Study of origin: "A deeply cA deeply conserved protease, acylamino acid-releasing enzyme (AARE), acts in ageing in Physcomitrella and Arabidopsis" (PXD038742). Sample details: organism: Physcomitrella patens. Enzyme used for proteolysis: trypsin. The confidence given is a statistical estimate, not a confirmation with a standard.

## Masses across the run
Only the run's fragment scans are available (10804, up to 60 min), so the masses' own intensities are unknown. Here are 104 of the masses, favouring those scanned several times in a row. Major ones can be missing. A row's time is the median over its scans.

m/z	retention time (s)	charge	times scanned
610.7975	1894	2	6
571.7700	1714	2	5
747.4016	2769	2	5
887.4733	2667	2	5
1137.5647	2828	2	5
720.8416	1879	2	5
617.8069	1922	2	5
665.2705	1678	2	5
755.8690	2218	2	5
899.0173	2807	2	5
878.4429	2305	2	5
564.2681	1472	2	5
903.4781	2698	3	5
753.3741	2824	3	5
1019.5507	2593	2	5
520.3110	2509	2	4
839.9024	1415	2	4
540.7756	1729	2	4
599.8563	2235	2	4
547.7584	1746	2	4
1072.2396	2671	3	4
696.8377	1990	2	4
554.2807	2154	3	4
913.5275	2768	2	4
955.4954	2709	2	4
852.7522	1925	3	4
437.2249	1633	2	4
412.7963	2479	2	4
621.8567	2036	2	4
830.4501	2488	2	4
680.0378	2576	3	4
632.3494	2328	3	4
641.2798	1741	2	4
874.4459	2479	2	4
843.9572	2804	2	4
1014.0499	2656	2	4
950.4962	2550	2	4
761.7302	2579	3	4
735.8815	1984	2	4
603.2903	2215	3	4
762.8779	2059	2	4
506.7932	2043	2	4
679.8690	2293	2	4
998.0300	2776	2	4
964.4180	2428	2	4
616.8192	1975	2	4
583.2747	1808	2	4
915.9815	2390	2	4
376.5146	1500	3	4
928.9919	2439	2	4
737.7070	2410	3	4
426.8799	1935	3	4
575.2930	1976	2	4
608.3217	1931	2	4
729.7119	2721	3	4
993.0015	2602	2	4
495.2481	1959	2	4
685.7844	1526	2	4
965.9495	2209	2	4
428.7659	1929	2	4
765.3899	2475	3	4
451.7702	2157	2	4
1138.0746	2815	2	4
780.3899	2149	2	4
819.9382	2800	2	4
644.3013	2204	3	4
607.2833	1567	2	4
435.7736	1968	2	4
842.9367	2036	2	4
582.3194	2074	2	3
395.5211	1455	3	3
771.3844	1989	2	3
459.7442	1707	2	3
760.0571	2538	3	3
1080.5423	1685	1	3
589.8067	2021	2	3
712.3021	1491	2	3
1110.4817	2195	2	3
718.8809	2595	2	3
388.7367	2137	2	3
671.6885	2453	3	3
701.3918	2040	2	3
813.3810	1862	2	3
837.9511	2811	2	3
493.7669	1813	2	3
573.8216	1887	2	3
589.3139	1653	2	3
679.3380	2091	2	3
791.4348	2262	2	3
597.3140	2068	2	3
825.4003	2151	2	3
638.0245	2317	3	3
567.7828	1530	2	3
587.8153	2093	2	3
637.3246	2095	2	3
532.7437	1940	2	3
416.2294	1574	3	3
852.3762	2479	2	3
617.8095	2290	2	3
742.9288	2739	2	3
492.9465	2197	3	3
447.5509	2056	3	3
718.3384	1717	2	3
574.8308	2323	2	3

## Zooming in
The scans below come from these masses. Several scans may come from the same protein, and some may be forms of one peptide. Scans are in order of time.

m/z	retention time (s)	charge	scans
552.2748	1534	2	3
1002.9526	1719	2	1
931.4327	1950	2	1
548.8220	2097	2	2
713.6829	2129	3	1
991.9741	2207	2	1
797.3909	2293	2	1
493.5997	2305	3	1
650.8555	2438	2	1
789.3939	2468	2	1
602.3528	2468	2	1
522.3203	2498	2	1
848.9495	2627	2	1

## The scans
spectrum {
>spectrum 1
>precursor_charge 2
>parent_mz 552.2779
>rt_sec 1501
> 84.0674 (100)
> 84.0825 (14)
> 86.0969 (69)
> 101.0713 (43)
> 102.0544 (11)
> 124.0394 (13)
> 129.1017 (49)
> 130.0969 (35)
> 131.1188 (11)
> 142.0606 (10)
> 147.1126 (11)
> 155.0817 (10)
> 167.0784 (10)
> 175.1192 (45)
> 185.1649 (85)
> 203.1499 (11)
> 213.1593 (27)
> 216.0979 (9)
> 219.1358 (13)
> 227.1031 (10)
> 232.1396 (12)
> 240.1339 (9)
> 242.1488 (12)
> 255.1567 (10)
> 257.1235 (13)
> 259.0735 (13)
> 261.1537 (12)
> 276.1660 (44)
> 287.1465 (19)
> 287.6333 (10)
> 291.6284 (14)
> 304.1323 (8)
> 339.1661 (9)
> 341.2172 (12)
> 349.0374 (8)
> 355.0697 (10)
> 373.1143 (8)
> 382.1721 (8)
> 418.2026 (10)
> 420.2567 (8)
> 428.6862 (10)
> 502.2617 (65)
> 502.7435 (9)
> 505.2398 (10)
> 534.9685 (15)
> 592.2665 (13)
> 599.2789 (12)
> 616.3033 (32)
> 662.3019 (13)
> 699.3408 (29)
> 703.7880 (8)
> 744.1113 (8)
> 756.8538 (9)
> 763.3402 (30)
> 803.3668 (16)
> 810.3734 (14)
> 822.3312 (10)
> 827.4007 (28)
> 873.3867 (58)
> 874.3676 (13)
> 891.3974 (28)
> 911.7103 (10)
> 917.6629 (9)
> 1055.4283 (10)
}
Interpreted peaks:
m/z 175.12: y1
m/z 276.17: y2
m/z 502.26: y4
m/z 616.30: y5
m/z 763.34: y6
m/z 382.17: y6^2+
m/z 891.40: y7
m/z 502.74: y8^2+
m/z 213.16: b2
m/z 341.22: b3
m/z 699.34: b6
m/z 599.28: y5-NH3
m/z 827.40: y7-CH4SO
m/z 873.39: y7-H2O
m/z 874.37: y7-NH3
m/z 810.37: b7-H2O
m/z 185.16: a2
m/z 227.10: PE internal
m/z 242.15: LQ internal
m/z 86.10: imm(L/I)
m/z 101.07: imm(Q)
m/z 102.05: imm(E)
ID: VLQM[Oxidation]NPETR
Confidence: near certain, 99%
Could also be: none in contention
Protein: Fe-S cluster assembly factor HCF101, chloroplastic (LOC112272814, A9U187, Physcomitrium patens)

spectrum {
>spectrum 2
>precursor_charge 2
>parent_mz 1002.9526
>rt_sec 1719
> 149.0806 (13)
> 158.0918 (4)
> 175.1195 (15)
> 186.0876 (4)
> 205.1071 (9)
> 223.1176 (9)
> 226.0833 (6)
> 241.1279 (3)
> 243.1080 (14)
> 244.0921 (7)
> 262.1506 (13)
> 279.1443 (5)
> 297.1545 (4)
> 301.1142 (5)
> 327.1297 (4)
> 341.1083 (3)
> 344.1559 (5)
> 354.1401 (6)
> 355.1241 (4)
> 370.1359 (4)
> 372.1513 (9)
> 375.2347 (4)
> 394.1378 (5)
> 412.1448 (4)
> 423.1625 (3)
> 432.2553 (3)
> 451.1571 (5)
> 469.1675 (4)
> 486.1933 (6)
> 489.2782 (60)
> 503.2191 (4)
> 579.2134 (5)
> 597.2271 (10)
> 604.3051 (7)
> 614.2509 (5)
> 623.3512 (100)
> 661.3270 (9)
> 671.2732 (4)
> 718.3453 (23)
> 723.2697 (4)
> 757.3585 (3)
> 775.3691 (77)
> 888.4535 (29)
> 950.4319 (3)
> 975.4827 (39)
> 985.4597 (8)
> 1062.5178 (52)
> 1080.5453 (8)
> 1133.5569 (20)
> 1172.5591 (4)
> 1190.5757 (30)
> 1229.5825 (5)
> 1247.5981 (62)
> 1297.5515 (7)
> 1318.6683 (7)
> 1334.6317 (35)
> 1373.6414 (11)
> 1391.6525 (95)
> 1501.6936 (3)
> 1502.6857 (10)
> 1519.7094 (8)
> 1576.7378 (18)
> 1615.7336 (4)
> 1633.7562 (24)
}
Interpreted peaks:
m/z 175.12: y1
m/z 262.15: y2
m/z 375.23: y3
m/z 432.26: y4
m/z 489.28: y5
m/z 604.31: y6
m/z 661.33: y7
m/z 718.35: y8
m/z 775.37: y9
m/z 888.45: y10
m/z 975.48: y11
m/z 1062.52: y12
m/z 1133.56: y13
m/z 1190.58: y14
m/z 1247.60: y15
m/z 1334.63: y16
m/z 1391.65: y17
m/z 1519.71: y18
m/z 1576.74: y19
m/z 1633.76: y20
m/z 243.11: b3
m/z 372.15: b4
m/z 486.19: b6
m/z 614.25: b7
m/z 671.27: b8
m/z 158.09: y1-NH3
m/z 757.36: y9-H2O
m/z 1172.56: y14-H2O
m/z 1229.58: y15-H2O
m/z 1373.64: y17-H2O
m/z 1501.69: y18-H2O
m/z 1502.69: y18-NH3
m/z 1615.73: y20-H2O
m/z 226.08: b3-NH3
m/z 354.14: b4-H2O
m/z 355.12: b4-NH3
m/z 412.14: b5-NH3
m/z 469.17: b6-NH3
m/z 597.23: b7-NH3
m/z 344.16: a4
m/z 186.09: GQ internal
m/z 244.09: NE internal
m/z 301.11: GNE internal
ID: AGNEGGQGSGGASSLGGGDGGLSR
Confidence: near certain, 99%
Could also be: none in contention
Protein: AAA+ ATPase domain-containing protein (LOC112284834, A0A7I4E9C0, Physcomitrium patens)

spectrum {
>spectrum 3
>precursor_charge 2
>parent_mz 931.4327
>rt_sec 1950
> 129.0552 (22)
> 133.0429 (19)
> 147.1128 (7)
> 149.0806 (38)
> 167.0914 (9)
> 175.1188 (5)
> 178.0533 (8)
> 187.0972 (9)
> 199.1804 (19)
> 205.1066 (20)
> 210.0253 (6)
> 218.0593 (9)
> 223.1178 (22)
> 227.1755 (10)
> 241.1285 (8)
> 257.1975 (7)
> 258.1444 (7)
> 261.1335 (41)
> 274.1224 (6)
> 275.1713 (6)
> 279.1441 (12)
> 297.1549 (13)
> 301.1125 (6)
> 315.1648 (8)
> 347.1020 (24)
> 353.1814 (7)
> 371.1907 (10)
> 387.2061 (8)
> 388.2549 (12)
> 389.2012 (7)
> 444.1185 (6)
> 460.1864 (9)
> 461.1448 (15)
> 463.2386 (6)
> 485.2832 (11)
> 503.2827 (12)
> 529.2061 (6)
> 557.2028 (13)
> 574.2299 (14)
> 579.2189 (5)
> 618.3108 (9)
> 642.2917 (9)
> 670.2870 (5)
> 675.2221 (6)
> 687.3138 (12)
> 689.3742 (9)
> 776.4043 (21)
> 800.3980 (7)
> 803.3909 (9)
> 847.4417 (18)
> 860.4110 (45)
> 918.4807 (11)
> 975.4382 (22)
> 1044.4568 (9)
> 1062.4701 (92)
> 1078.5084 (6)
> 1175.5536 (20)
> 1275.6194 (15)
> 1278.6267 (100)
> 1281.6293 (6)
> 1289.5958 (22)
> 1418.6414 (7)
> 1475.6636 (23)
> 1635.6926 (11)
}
Interpreted peaks:
m/z 147.11: y1
m/z 275.17: y2
m/z 388.25: y3
m/z 503.28: y4
m/z 618.31: y5
m/z 803.39: y7
m/z 860.41: y8
m/z 975.44: y9
m/z 1062.47: y10
m/z 1175.55: y11
m/z 1289.60: y12
m/z 1418.64: y13
m/z 1475.66: y14
m/z 1635.69: y15
m/z 227.18: b2
m/z 387.21: b3
m/z 687.31: b6
m/z 800.40: b7
m/z 258.14: y2-NH3
m/z 1044.46: y10-H2O
m/z 670.29: b6-NH3
m/z 199.18: a2
m/z 297.15: NIS-H2O internal
m/z 301.11: GEN internal
m/z 315.16: NIS internal
m/z 347.10: C[Carbamidomethyl]GE internal
m/z 460.19: LC[Carbamidomethyl]GE internal
m/z 461.14: C[Carbamidomethyl]GEN internal
m/z 133.04: imm(C(cam))
ID: ILC[Carbamidomethyl]GENISDGGQDDLQK
Confidence: near certain, 99%
Could also be: none in contention
Protein: AAA+ ATPase domain-containing protein (LOC112284834, A0A7I4E9C0, Physcomitrium patens)

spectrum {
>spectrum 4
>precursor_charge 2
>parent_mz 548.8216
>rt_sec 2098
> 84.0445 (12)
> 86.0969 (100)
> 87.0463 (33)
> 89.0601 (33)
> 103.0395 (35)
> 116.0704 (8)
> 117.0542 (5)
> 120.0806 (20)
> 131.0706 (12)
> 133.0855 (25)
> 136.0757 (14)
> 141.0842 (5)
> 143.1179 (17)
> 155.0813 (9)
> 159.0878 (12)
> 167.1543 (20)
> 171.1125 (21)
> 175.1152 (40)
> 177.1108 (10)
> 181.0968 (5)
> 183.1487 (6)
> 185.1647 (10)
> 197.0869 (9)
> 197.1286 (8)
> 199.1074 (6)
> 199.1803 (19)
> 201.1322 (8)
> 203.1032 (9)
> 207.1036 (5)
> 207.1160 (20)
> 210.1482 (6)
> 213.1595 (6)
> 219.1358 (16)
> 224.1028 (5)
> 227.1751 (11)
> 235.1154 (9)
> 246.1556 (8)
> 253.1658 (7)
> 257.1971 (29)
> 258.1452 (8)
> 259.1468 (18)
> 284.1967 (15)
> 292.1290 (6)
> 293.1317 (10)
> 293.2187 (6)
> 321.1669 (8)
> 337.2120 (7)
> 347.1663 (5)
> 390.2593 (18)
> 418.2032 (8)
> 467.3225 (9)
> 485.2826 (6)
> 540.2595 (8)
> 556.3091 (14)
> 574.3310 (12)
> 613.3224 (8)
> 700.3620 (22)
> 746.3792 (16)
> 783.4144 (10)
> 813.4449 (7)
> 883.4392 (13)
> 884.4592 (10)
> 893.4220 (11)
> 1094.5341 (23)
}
Interpreted peaks:
m/z 556.31: y6
m/z 700.36: y8
m/z 813.44: y9
m/z 171.11: b2
m/z 284.20: b3
m/z 143.12: a2
m/z 258.15: ISG internal
m/z 86.10: imm(L/I)
ID: GILISGPPGTGK
Confidence: very likely, 90%
Could also be: none in contention
Protein: AAA+ ATPase domain-containing protein (LOC112284834, A0A7I4E9C0, Physcomitrium patens)

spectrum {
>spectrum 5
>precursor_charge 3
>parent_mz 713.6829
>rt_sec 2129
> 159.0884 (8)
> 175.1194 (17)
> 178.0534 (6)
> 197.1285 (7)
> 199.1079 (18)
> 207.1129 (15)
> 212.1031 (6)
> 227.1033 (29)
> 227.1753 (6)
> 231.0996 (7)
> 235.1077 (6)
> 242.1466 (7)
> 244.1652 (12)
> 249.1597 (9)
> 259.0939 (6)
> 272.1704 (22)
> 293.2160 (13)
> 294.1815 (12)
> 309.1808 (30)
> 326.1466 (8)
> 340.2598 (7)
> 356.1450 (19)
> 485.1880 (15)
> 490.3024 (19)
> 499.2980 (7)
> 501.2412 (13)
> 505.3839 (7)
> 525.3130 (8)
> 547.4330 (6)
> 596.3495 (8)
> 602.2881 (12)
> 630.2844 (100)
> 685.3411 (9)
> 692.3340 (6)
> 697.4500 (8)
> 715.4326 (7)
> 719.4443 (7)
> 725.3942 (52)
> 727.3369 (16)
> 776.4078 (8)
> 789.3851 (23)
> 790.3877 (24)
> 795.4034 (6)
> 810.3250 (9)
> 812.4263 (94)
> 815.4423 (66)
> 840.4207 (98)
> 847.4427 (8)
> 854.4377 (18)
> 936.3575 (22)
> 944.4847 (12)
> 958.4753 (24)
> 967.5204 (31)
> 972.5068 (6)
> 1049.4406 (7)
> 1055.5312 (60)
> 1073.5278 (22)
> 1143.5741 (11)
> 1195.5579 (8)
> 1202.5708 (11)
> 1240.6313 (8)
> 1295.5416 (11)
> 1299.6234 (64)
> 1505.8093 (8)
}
Interpreted peaks:
m/z 294.18: y2
m/z 197.13: y3^2+
m/z 490.30: y4
m/z 815.44: y7
m/z 944.48: y8
m/z 1073.53: y9
m/z 1202.57: y10
m/z 1299.62: y11
m/z 501.24: b5
m/z 630.28: b6
m/z 727.34: b7
m/z 840.42: b8
m/z 1195.56: b11
m/z 602.29: a6
m/z 812.43: a8
m/z 199.11: EP-CO internal
m/z 212.10: PN internal
m/z 227.10: EP internal
m/z 231.10: EE-CO internal
m/z 259.09: EE internal
m/z 326.15: PNN internal
m/z 356.15: EEP internal
m/z 485.19: PEEE internal
ID: RASGEEPLPEEEPNNPVFK
Confidence: near certain, 99%
Could also be: none in contention
Protein: Eukaryotic translation initiation factor 3 subunit H (LOC112283534, A0A2K1KFZ9, Physcomitrium patens)
Probable co-eluting peptide: LGSTVLEPEAPGVR, 2+, precursor 712.89. Ions: y1 175.12, y5 499.30, y7 725.39, y8 854.44, y9 967.52

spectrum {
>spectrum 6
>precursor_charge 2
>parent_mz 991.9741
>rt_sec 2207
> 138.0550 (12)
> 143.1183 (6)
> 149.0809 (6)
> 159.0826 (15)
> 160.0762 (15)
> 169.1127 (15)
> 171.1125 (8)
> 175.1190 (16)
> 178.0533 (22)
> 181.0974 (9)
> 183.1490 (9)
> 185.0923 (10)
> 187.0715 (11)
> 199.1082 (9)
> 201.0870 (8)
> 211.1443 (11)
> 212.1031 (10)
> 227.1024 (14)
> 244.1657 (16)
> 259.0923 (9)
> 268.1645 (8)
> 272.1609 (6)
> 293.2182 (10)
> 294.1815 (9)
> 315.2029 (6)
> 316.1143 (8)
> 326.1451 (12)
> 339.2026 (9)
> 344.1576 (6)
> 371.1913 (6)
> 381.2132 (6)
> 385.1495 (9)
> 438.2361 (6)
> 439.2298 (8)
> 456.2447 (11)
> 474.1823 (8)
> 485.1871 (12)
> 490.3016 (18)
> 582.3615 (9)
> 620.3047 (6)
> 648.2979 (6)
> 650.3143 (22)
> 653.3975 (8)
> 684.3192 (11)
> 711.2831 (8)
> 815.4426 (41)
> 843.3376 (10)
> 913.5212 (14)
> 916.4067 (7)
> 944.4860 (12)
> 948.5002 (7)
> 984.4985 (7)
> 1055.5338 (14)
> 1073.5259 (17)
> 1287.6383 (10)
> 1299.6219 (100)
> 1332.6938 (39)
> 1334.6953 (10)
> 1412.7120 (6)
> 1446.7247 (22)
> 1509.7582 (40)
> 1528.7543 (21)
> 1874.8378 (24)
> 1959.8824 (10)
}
Against scan 5, this peptide measures about 156.09 Da lighter. Shared peaks include scan 5's y2, y4, y7, y8, y9 and y11. Shifted by that mass: scan 5's b6 to 474.18 (b5 here), b8 to 684.32 (b7 here).
Interpreted peaks:
m/z 294.18: y2
m/z 490.30: y4
m/z 815.44: y7
m/z 944.49: y8
m/z 1073.53: y9
m/z 1299.62: y11
m/z 650.31: y11^2+
m/z 1412.71: y12
m/z 1509.76: y13
m/z 474.18: b5
m/z 684.32: b7
m/z 316.11: GEE internal
m/z 326.15: PNN internal
m/z 485.19: PEEE internal
ID: ASGEEPLPEEEPNNPVFK
Confidence: very likely, 90%
Could also be: none in contention
Protein: Eukaryotic translation initiation factor 3 subunit H (LOC112283534, A0A2K1KFZ9, Physcomitrium patens)

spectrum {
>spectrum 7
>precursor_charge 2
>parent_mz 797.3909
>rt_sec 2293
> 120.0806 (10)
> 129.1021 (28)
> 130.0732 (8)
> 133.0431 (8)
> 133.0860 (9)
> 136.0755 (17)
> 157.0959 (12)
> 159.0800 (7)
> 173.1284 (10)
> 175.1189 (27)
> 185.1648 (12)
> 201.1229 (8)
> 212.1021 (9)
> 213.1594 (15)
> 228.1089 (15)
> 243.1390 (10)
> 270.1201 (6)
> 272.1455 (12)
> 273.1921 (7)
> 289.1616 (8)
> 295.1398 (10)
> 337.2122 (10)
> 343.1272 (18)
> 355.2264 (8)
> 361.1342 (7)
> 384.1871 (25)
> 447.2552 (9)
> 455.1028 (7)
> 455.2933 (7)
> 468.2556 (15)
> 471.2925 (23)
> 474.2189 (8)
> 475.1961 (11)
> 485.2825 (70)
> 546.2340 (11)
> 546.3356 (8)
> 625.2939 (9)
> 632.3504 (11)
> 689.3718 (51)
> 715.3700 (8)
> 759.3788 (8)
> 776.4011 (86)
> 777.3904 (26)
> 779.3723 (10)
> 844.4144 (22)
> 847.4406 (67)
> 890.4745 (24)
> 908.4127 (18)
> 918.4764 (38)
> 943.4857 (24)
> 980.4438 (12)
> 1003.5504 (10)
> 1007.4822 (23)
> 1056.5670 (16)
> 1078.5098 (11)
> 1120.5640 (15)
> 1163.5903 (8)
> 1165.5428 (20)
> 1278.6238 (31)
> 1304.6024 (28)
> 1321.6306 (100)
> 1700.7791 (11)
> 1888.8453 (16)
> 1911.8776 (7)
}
Interpreted peaks:
m/z 175.12: y1
m/z 779.37: y7
m/z 908.41: y8
m/z 1007.48: y9
m/z 1120.56: y10
m/z 1278.62: y12
m/z 201.12: b2
m/z 474.22: b5
m/z 715.37: y7-CH4SO
m/z 844.41: y8-CH4SO
m/z 943.49: y9-CH4SO
m/z 1056.57: y10-CH4SO
m/z 173.13: a2
ID: ISDSALVESAM[Oxidation]LADR
Confidence: very likely, 90%
Could also be: none in contention
Protein: Clp R domain-containing protein (LOC112276563, A0A2K1IG27, Physcomitrium patens)

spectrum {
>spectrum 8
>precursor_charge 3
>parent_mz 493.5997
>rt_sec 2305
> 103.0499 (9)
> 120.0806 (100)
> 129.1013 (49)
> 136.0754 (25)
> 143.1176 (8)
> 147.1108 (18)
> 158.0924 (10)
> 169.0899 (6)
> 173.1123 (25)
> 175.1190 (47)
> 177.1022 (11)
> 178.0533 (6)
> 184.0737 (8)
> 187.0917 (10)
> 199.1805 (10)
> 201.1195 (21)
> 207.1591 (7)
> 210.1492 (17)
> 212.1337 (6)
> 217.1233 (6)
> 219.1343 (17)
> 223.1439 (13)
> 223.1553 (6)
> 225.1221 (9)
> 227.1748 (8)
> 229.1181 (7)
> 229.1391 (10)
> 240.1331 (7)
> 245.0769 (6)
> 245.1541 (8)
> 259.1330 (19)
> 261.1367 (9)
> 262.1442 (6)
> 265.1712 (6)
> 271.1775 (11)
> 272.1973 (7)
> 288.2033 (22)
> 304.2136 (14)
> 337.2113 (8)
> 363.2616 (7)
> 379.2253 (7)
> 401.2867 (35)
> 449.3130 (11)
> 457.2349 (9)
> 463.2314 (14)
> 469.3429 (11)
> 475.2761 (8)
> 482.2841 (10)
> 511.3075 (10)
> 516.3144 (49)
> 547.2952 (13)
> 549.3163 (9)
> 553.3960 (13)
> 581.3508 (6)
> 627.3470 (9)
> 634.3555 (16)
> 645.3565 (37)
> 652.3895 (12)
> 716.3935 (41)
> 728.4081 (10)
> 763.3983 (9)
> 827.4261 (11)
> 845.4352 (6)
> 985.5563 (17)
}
Interpreted peaks:
m/z 175.12: y1
m/z 288.20: y2
m/z 401.29: y3
m/z 516.31: y4
m/z 645.36: y5
m/z 716.39: y6
m/z 845.44: y7
m/z 634.36: b6
m/z 763.40: b7
m/z 158.09: y1-NH3
m/z 271.18: y2-NH3
m/z 627.35: y5-H2O
m/z 827.43: y7-H2O
m/z 199.18: II-CO internal
m/z 227.17: II internal
m/z 229.12: DI internal
m/z 245.08: ED internal
m/z 120.08: imm(F)
ID: TKLSGFEAEDIIR
Confidence: near certain, 98%
Could also be: none in contention
Protein: AAA+ ATPase domain-containing protein (LOC112284834, A0A7I4E9C0, Physcomitrium patens)

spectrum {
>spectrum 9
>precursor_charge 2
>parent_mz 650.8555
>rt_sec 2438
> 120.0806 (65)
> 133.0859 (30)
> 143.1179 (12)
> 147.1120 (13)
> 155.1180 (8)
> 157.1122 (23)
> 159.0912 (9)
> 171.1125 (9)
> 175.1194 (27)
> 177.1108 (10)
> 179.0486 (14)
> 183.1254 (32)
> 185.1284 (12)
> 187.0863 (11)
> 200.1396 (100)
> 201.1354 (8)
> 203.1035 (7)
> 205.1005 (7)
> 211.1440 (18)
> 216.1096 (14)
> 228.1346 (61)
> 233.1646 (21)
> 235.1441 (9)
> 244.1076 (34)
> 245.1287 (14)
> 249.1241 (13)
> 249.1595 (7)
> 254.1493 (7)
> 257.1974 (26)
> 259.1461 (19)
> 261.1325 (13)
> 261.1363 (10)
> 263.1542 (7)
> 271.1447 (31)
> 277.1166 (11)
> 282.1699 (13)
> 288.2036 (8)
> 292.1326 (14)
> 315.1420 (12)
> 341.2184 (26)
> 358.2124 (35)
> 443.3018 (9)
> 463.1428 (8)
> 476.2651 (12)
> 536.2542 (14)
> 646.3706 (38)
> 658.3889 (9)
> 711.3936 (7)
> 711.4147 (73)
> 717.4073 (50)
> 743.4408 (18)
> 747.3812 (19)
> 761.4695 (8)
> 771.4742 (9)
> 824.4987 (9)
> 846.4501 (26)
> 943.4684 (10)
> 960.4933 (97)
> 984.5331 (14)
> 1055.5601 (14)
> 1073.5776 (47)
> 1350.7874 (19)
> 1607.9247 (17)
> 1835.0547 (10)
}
Interpreted peaks:
m/z 175.12: y1
m/z 476.27: y4
m/z 646.37: y6
m/z 717.41: y7
m/z 846.45: y8
m/z 960.49: y9
m/z 1073.58: y10
m/z 228.13: b2
m/z 341.22: b3
m/z 943.47: y9-NH3
m/z 1055.56: y10-H2O
m/z 200.14: a2
ID: NLINEAGIMAVR
Confidence: near certain, 99%
Could also be: none in contention
Protein: AAA+ ATPase domain-containing protein (LOC112284834, A0A7I4E9C0, Physcomitrium patens)

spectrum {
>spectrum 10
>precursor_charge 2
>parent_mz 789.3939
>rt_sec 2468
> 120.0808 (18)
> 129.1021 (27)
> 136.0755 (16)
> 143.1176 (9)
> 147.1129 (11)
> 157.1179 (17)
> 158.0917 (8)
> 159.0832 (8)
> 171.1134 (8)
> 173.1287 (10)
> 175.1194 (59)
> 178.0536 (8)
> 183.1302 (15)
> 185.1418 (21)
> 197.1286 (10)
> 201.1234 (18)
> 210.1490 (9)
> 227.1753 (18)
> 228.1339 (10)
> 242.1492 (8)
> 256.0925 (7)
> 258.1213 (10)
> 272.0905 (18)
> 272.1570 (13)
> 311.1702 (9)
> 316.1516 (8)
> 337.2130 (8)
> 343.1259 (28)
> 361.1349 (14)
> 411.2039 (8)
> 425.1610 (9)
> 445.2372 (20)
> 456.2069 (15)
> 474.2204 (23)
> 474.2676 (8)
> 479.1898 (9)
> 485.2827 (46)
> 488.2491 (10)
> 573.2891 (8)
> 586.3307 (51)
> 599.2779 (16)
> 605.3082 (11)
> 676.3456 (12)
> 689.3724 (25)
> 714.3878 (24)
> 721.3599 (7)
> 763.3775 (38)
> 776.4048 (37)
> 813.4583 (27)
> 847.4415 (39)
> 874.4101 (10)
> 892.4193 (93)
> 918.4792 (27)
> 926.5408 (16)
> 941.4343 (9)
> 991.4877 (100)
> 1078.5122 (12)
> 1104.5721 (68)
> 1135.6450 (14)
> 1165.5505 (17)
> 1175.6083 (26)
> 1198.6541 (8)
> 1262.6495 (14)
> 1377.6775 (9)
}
Compared with scan 7, the neutral mass is about 15.99 Da lighter. Shared peaks include that scan's b2, b5 and y1. Shifted by that mass: scan 7's y7 to 763.38, y8 to 892.42, y9 to 991.49, y10 to 1104.57, y12 to 1262.65.
Interpreted peaks:
m/z 175.12: y1
m/z 474.27: y4
m/z 605.31: y5
m/z 676.35: y6
m/z 763.38: y7
m/z 892.42: y8
m/z 991.49: y9
m/z 1104.57: y10
m/z 1175.61: y11
m/z 1262.65: y12
m/z 1377.68: y13
m/z 201.12: b2
m/z 316.15: b3
m/z 474.22: b5
m/z 158.09: y1-NH3
m/z 874.41: y8-H2O
m/z 456.21: b5-H2O
m/z 173.13: a2
m/z 361.13: SDSA internal
ID: ISDSALVESAMLADR
Confidence: near certain, 99%
Could also be: none in contention
Protein: Clp R domain-containing protein (LOC112276563, A0A2K1IG27, Physcomitrium patens)

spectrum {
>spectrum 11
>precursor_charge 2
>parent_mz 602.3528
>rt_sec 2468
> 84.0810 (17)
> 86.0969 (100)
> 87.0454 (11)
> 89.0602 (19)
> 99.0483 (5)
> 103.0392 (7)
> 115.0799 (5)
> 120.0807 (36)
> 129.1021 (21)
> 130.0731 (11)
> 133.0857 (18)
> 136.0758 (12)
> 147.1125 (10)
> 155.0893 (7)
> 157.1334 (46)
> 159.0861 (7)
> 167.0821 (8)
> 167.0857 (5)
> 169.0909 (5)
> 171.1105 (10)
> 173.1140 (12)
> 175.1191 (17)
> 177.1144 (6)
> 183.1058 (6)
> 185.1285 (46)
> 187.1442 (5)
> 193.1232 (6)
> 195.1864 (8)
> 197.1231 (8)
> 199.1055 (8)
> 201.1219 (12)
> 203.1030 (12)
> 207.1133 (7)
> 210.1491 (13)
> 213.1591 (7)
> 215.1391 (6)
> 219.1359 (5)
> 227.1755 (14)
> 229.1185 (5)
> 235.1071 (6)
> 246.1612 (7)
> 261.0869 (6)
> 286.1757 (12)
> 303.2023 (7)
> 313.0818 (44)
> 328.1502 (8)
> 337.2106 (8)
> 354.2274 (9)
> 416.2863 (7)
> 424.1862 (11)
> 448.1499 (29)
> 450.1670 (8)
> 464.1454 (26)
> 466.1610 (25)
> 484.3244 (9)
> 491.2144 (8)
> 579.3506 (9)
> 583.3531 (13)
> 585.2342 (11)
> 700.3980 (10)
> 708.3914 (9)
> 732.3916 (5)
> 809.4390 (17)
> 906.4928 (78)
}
Interpreted peaks:
m/z 147.11: y1
m/z 303.20: y3
m/z 416.29: y4
m/z 579.35: y5
m/z 708.39: y6
m/z 809.44: y7
m/z 906.49: y8
m/z 185.13: b2
m/z 129.10: y1-H2O
m/z 286.18: y3-NH3
m/z 157.13: a2
m/z 328.15: PTE internal
m/z 491.21: PTEY internal
m/z 84.08: imm(K-NH3)
m/z 86.10: imm(L/I)
m/z 136.08: imm(Y)
ID: AIIPTEYLGVK
Confidence: near certain, 99%
Could also be: none in contention
Protein: Fe-S cluster assembly factor HCF101, chloroplastic (LOC112272814, A9U187, Physcomitrium patens)

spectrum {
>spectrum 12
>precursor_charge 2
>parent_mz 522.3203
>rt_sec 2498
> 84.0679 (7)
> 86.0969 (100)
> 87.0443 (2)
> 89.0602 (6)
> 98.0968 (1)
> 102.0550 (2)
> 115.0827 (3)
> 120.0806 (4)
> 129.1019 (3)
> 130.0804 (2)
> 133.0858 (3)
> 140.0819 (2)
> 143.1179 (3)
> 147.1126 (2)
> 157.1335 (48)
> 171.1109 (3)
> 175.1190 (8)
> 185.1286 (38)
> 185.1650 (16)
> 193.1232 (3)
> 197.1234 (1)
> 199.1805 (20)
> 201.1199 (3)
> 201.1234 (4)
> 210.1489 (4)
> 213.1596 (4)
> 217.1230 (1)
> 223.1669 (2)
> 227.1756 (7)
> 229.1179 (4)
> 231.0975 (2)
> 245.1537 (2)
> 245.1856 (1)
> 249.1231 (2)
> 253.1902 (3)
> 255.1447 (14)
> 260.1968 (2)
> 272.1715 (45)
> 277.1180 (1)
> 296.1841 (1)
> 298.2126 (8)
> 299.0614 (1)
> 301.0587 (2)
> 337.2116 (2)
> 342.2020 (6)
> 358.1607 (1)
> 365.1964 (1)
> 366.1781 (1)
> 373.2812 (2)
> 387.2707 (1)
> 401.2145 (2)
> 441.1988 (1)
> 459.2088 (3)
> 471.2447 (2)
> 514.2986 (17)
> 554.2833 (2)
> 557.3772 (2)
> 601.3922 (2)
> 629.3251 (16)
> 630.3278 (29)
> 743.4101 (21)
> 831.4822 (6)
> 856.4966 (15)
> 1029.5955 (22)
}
Interpreted peaks:
m/z 147.11: y1
m/z 260.20: y2
m/z 373.28: y3
m/z 601.39: y5
m/z 831.48: y7
m/z 213.16: b2
m/z 129.10: y1-H2O
m/z 185.17: a2
m/z 342.20: LDL internal
m/z 358.16: ELD internal
m/z 459.21: TELD internal
m/z 471.24: ELDL internal
m/z 86.10: imm(L/I)
m/z 102.06: imm(E)
ID: LVTELDLLK
Confidence: toss-up, 55%
Could also be: something else - toss-up, 45%
Protein: Clp R domain-containing protein (LOC112276563, A0A2K1IG27, Physcomitrium patens), if the peptide is right

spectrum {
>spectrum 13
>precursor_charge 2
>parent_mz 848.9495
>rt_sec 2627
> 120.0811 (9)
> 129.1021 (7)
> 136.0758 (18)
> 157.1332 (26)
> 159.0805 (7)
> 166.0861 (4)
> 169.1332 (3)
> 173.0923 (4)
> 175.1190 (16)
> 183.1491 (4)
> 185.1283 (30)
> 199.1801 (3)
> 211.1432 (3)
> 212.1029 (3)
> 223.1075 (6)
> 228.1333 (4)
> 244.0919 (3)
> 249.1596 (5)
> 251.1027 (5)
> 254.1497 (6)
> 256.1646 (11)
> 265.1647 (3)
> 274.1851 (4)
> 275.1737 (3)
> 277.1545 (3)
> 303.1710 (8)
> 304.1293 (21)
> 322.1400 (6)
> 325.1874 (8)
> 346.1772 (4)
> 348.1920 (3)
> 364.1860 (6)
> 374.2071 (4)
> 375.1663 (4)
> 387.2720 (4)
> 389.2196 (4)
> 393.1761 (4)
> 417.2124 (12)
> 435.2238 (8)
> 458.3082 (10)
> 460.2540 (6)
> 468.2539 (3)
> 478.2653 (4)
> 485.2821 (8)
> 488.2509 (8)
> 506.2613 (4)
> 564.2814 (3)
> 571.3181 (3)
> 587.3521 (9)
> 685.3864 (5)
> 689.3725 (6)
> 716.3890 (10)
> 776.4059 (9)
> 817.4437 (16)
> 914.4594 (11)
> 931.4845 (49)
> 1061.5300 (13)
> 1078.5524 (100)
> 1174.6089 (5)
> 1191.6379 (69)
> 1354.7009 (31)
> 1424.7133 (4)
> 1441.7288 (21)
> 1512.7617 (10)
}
Interpreted peaks:
m/z 175.12: y1
m/z 274.19: y2
m/z 387.27: y3
m/z 458.31: y4
m/z 587.35: y5
m/z 716.39: y6
m/z 817.44: y7
m/z 931.48: y8
m/z 1078.55: y9
m/z 1191.64: y10
m/z 1354.70: y11
m/z 1441.73: y12
m/z 1512.76: y13
m/z 185.13: b2
m/z 256.16: b3
m/z 506.26: b5
m/z 914.46: y8-NH3
m/z 1061.53: y9-NH3
m/z 1174.61: y10-NH3
m/z 1424.71: y12-NH3
m/z 325.19: b4-H2O
m/z 488.25: b5-H2O
m/z 157.13: a2
m/z 478.27: a5
m/z 223.11: SY-CO internal
m/z 249.16: YL-CO internal
m/z 251.10: SY internal
m/z 277.15: YL internal
m/z 304.13: ASY-H2O internal
m/z 322.14: ASY internal
m/z 346.18: SYL-H2O internal
m/z 364.19: SYL internal
m/z 435.22: LASY internal
m/z 120.08: imm(F)
m/z 136.08: imm(Y)
ID: ALASYLFNTEEAIVR
Confidence: near certain, 99%
Could also be: none in contention
Protein: Clp R domain-containing protein (LOC112276563, A0A2K1IG27, Physcomitrium patens)

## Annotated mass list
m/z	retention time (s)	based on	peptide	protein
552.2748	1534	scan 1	VLQM[Oxidation]NPETR	Fe-S cluster assembly factor HCF101, chloroplastic (A9U187)
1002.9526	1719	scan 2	AGNEGGQGSGGASSLGGGDGGLSR	AAA+ ATPase domain-containing protein (A0A7I4E9C0)
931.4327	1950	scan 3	ILC[Carbamidomethyl]GENISDGGQDDLQK	AAA+ ATPase domain-containing protein (A0A7I4E9C0)
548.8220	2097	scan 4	GILISGPPGTGK	AAA+ ATPase domain-containing protein (A0A7I4E9C0)
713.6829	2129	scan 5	RASGEEPLPEEEPNNPVFK	Eukaryotic translation initiation factor 3 subunit H (A0A2K1KFZ9)
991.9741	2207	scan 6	ASGEEPLPEEEPNNPVFK	Eukaryotic translation initiation factor 3 subunit H (A0A2K1KFZ9)
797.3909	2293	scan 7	ISDSALVESAM[Oxidation]LADR	Clp R domain-containing protein (A0A2K1IG27)
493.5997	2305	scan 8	TKLSGFEAEDIIR	AAA+ ATPase domain-containing protein (A0A7I4E9C0)
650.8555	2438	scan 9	NLINEAGIMAVR	AAA+ ATPase domain-containing protein (A0A7I4E9C0)
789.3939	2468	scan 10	ISDSALVESAMLADR	Clp R domain-containing protein (A0A2K1IG27)
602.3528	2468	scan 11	AIIPTEYLGVK	Fe-S cluster assembly factor HCF101, chloroplastic (A9U187)
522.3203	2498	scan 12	LVTELDLLK (uncertain)	Clp R domain-containing protein (A0A2K1IG27), if the peptide is right
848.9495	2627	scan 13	ALASYLFNTEEAIVR	Clp R domain-containing protein (A0A2K1IG27)

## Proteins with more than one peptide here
- Scans 1 and 11: 2 peptides of Fe-S cluster assembly factor HCF101, chloroplastic (LOC112272814, A9U187, Physcomitrium patens). These scans cover residues 252-271 of its 584 residues.
- Scans 2, 3, 4, 8 and 9: 5 peptides of AAA+ ATPase domain-containing protein (LOC112284834, A0A7I4E9C0, Physcomitrium patens). These scans cover residues 107-130, 637-648, 818-829, 946-962 and 1061-1073 of its 1118 residues.
- Scans 5 and 6: 2 peptides of Eukaryotic translation initiation factor 3 subunit H (LOC112283534, A0A2K1KFZ9, Physcomitrium patens). These scans cover residues 280-298 of its 342 residues.
- Scans 7, 10 and 13: 2 peptides of Clp R domain-containing protein (LOC112276563, A0A2K1IG27, Physcomitrium patens). These scans cover residues 492-506 and 748-762 of its 1028 residues. Scan 12 may belong here too.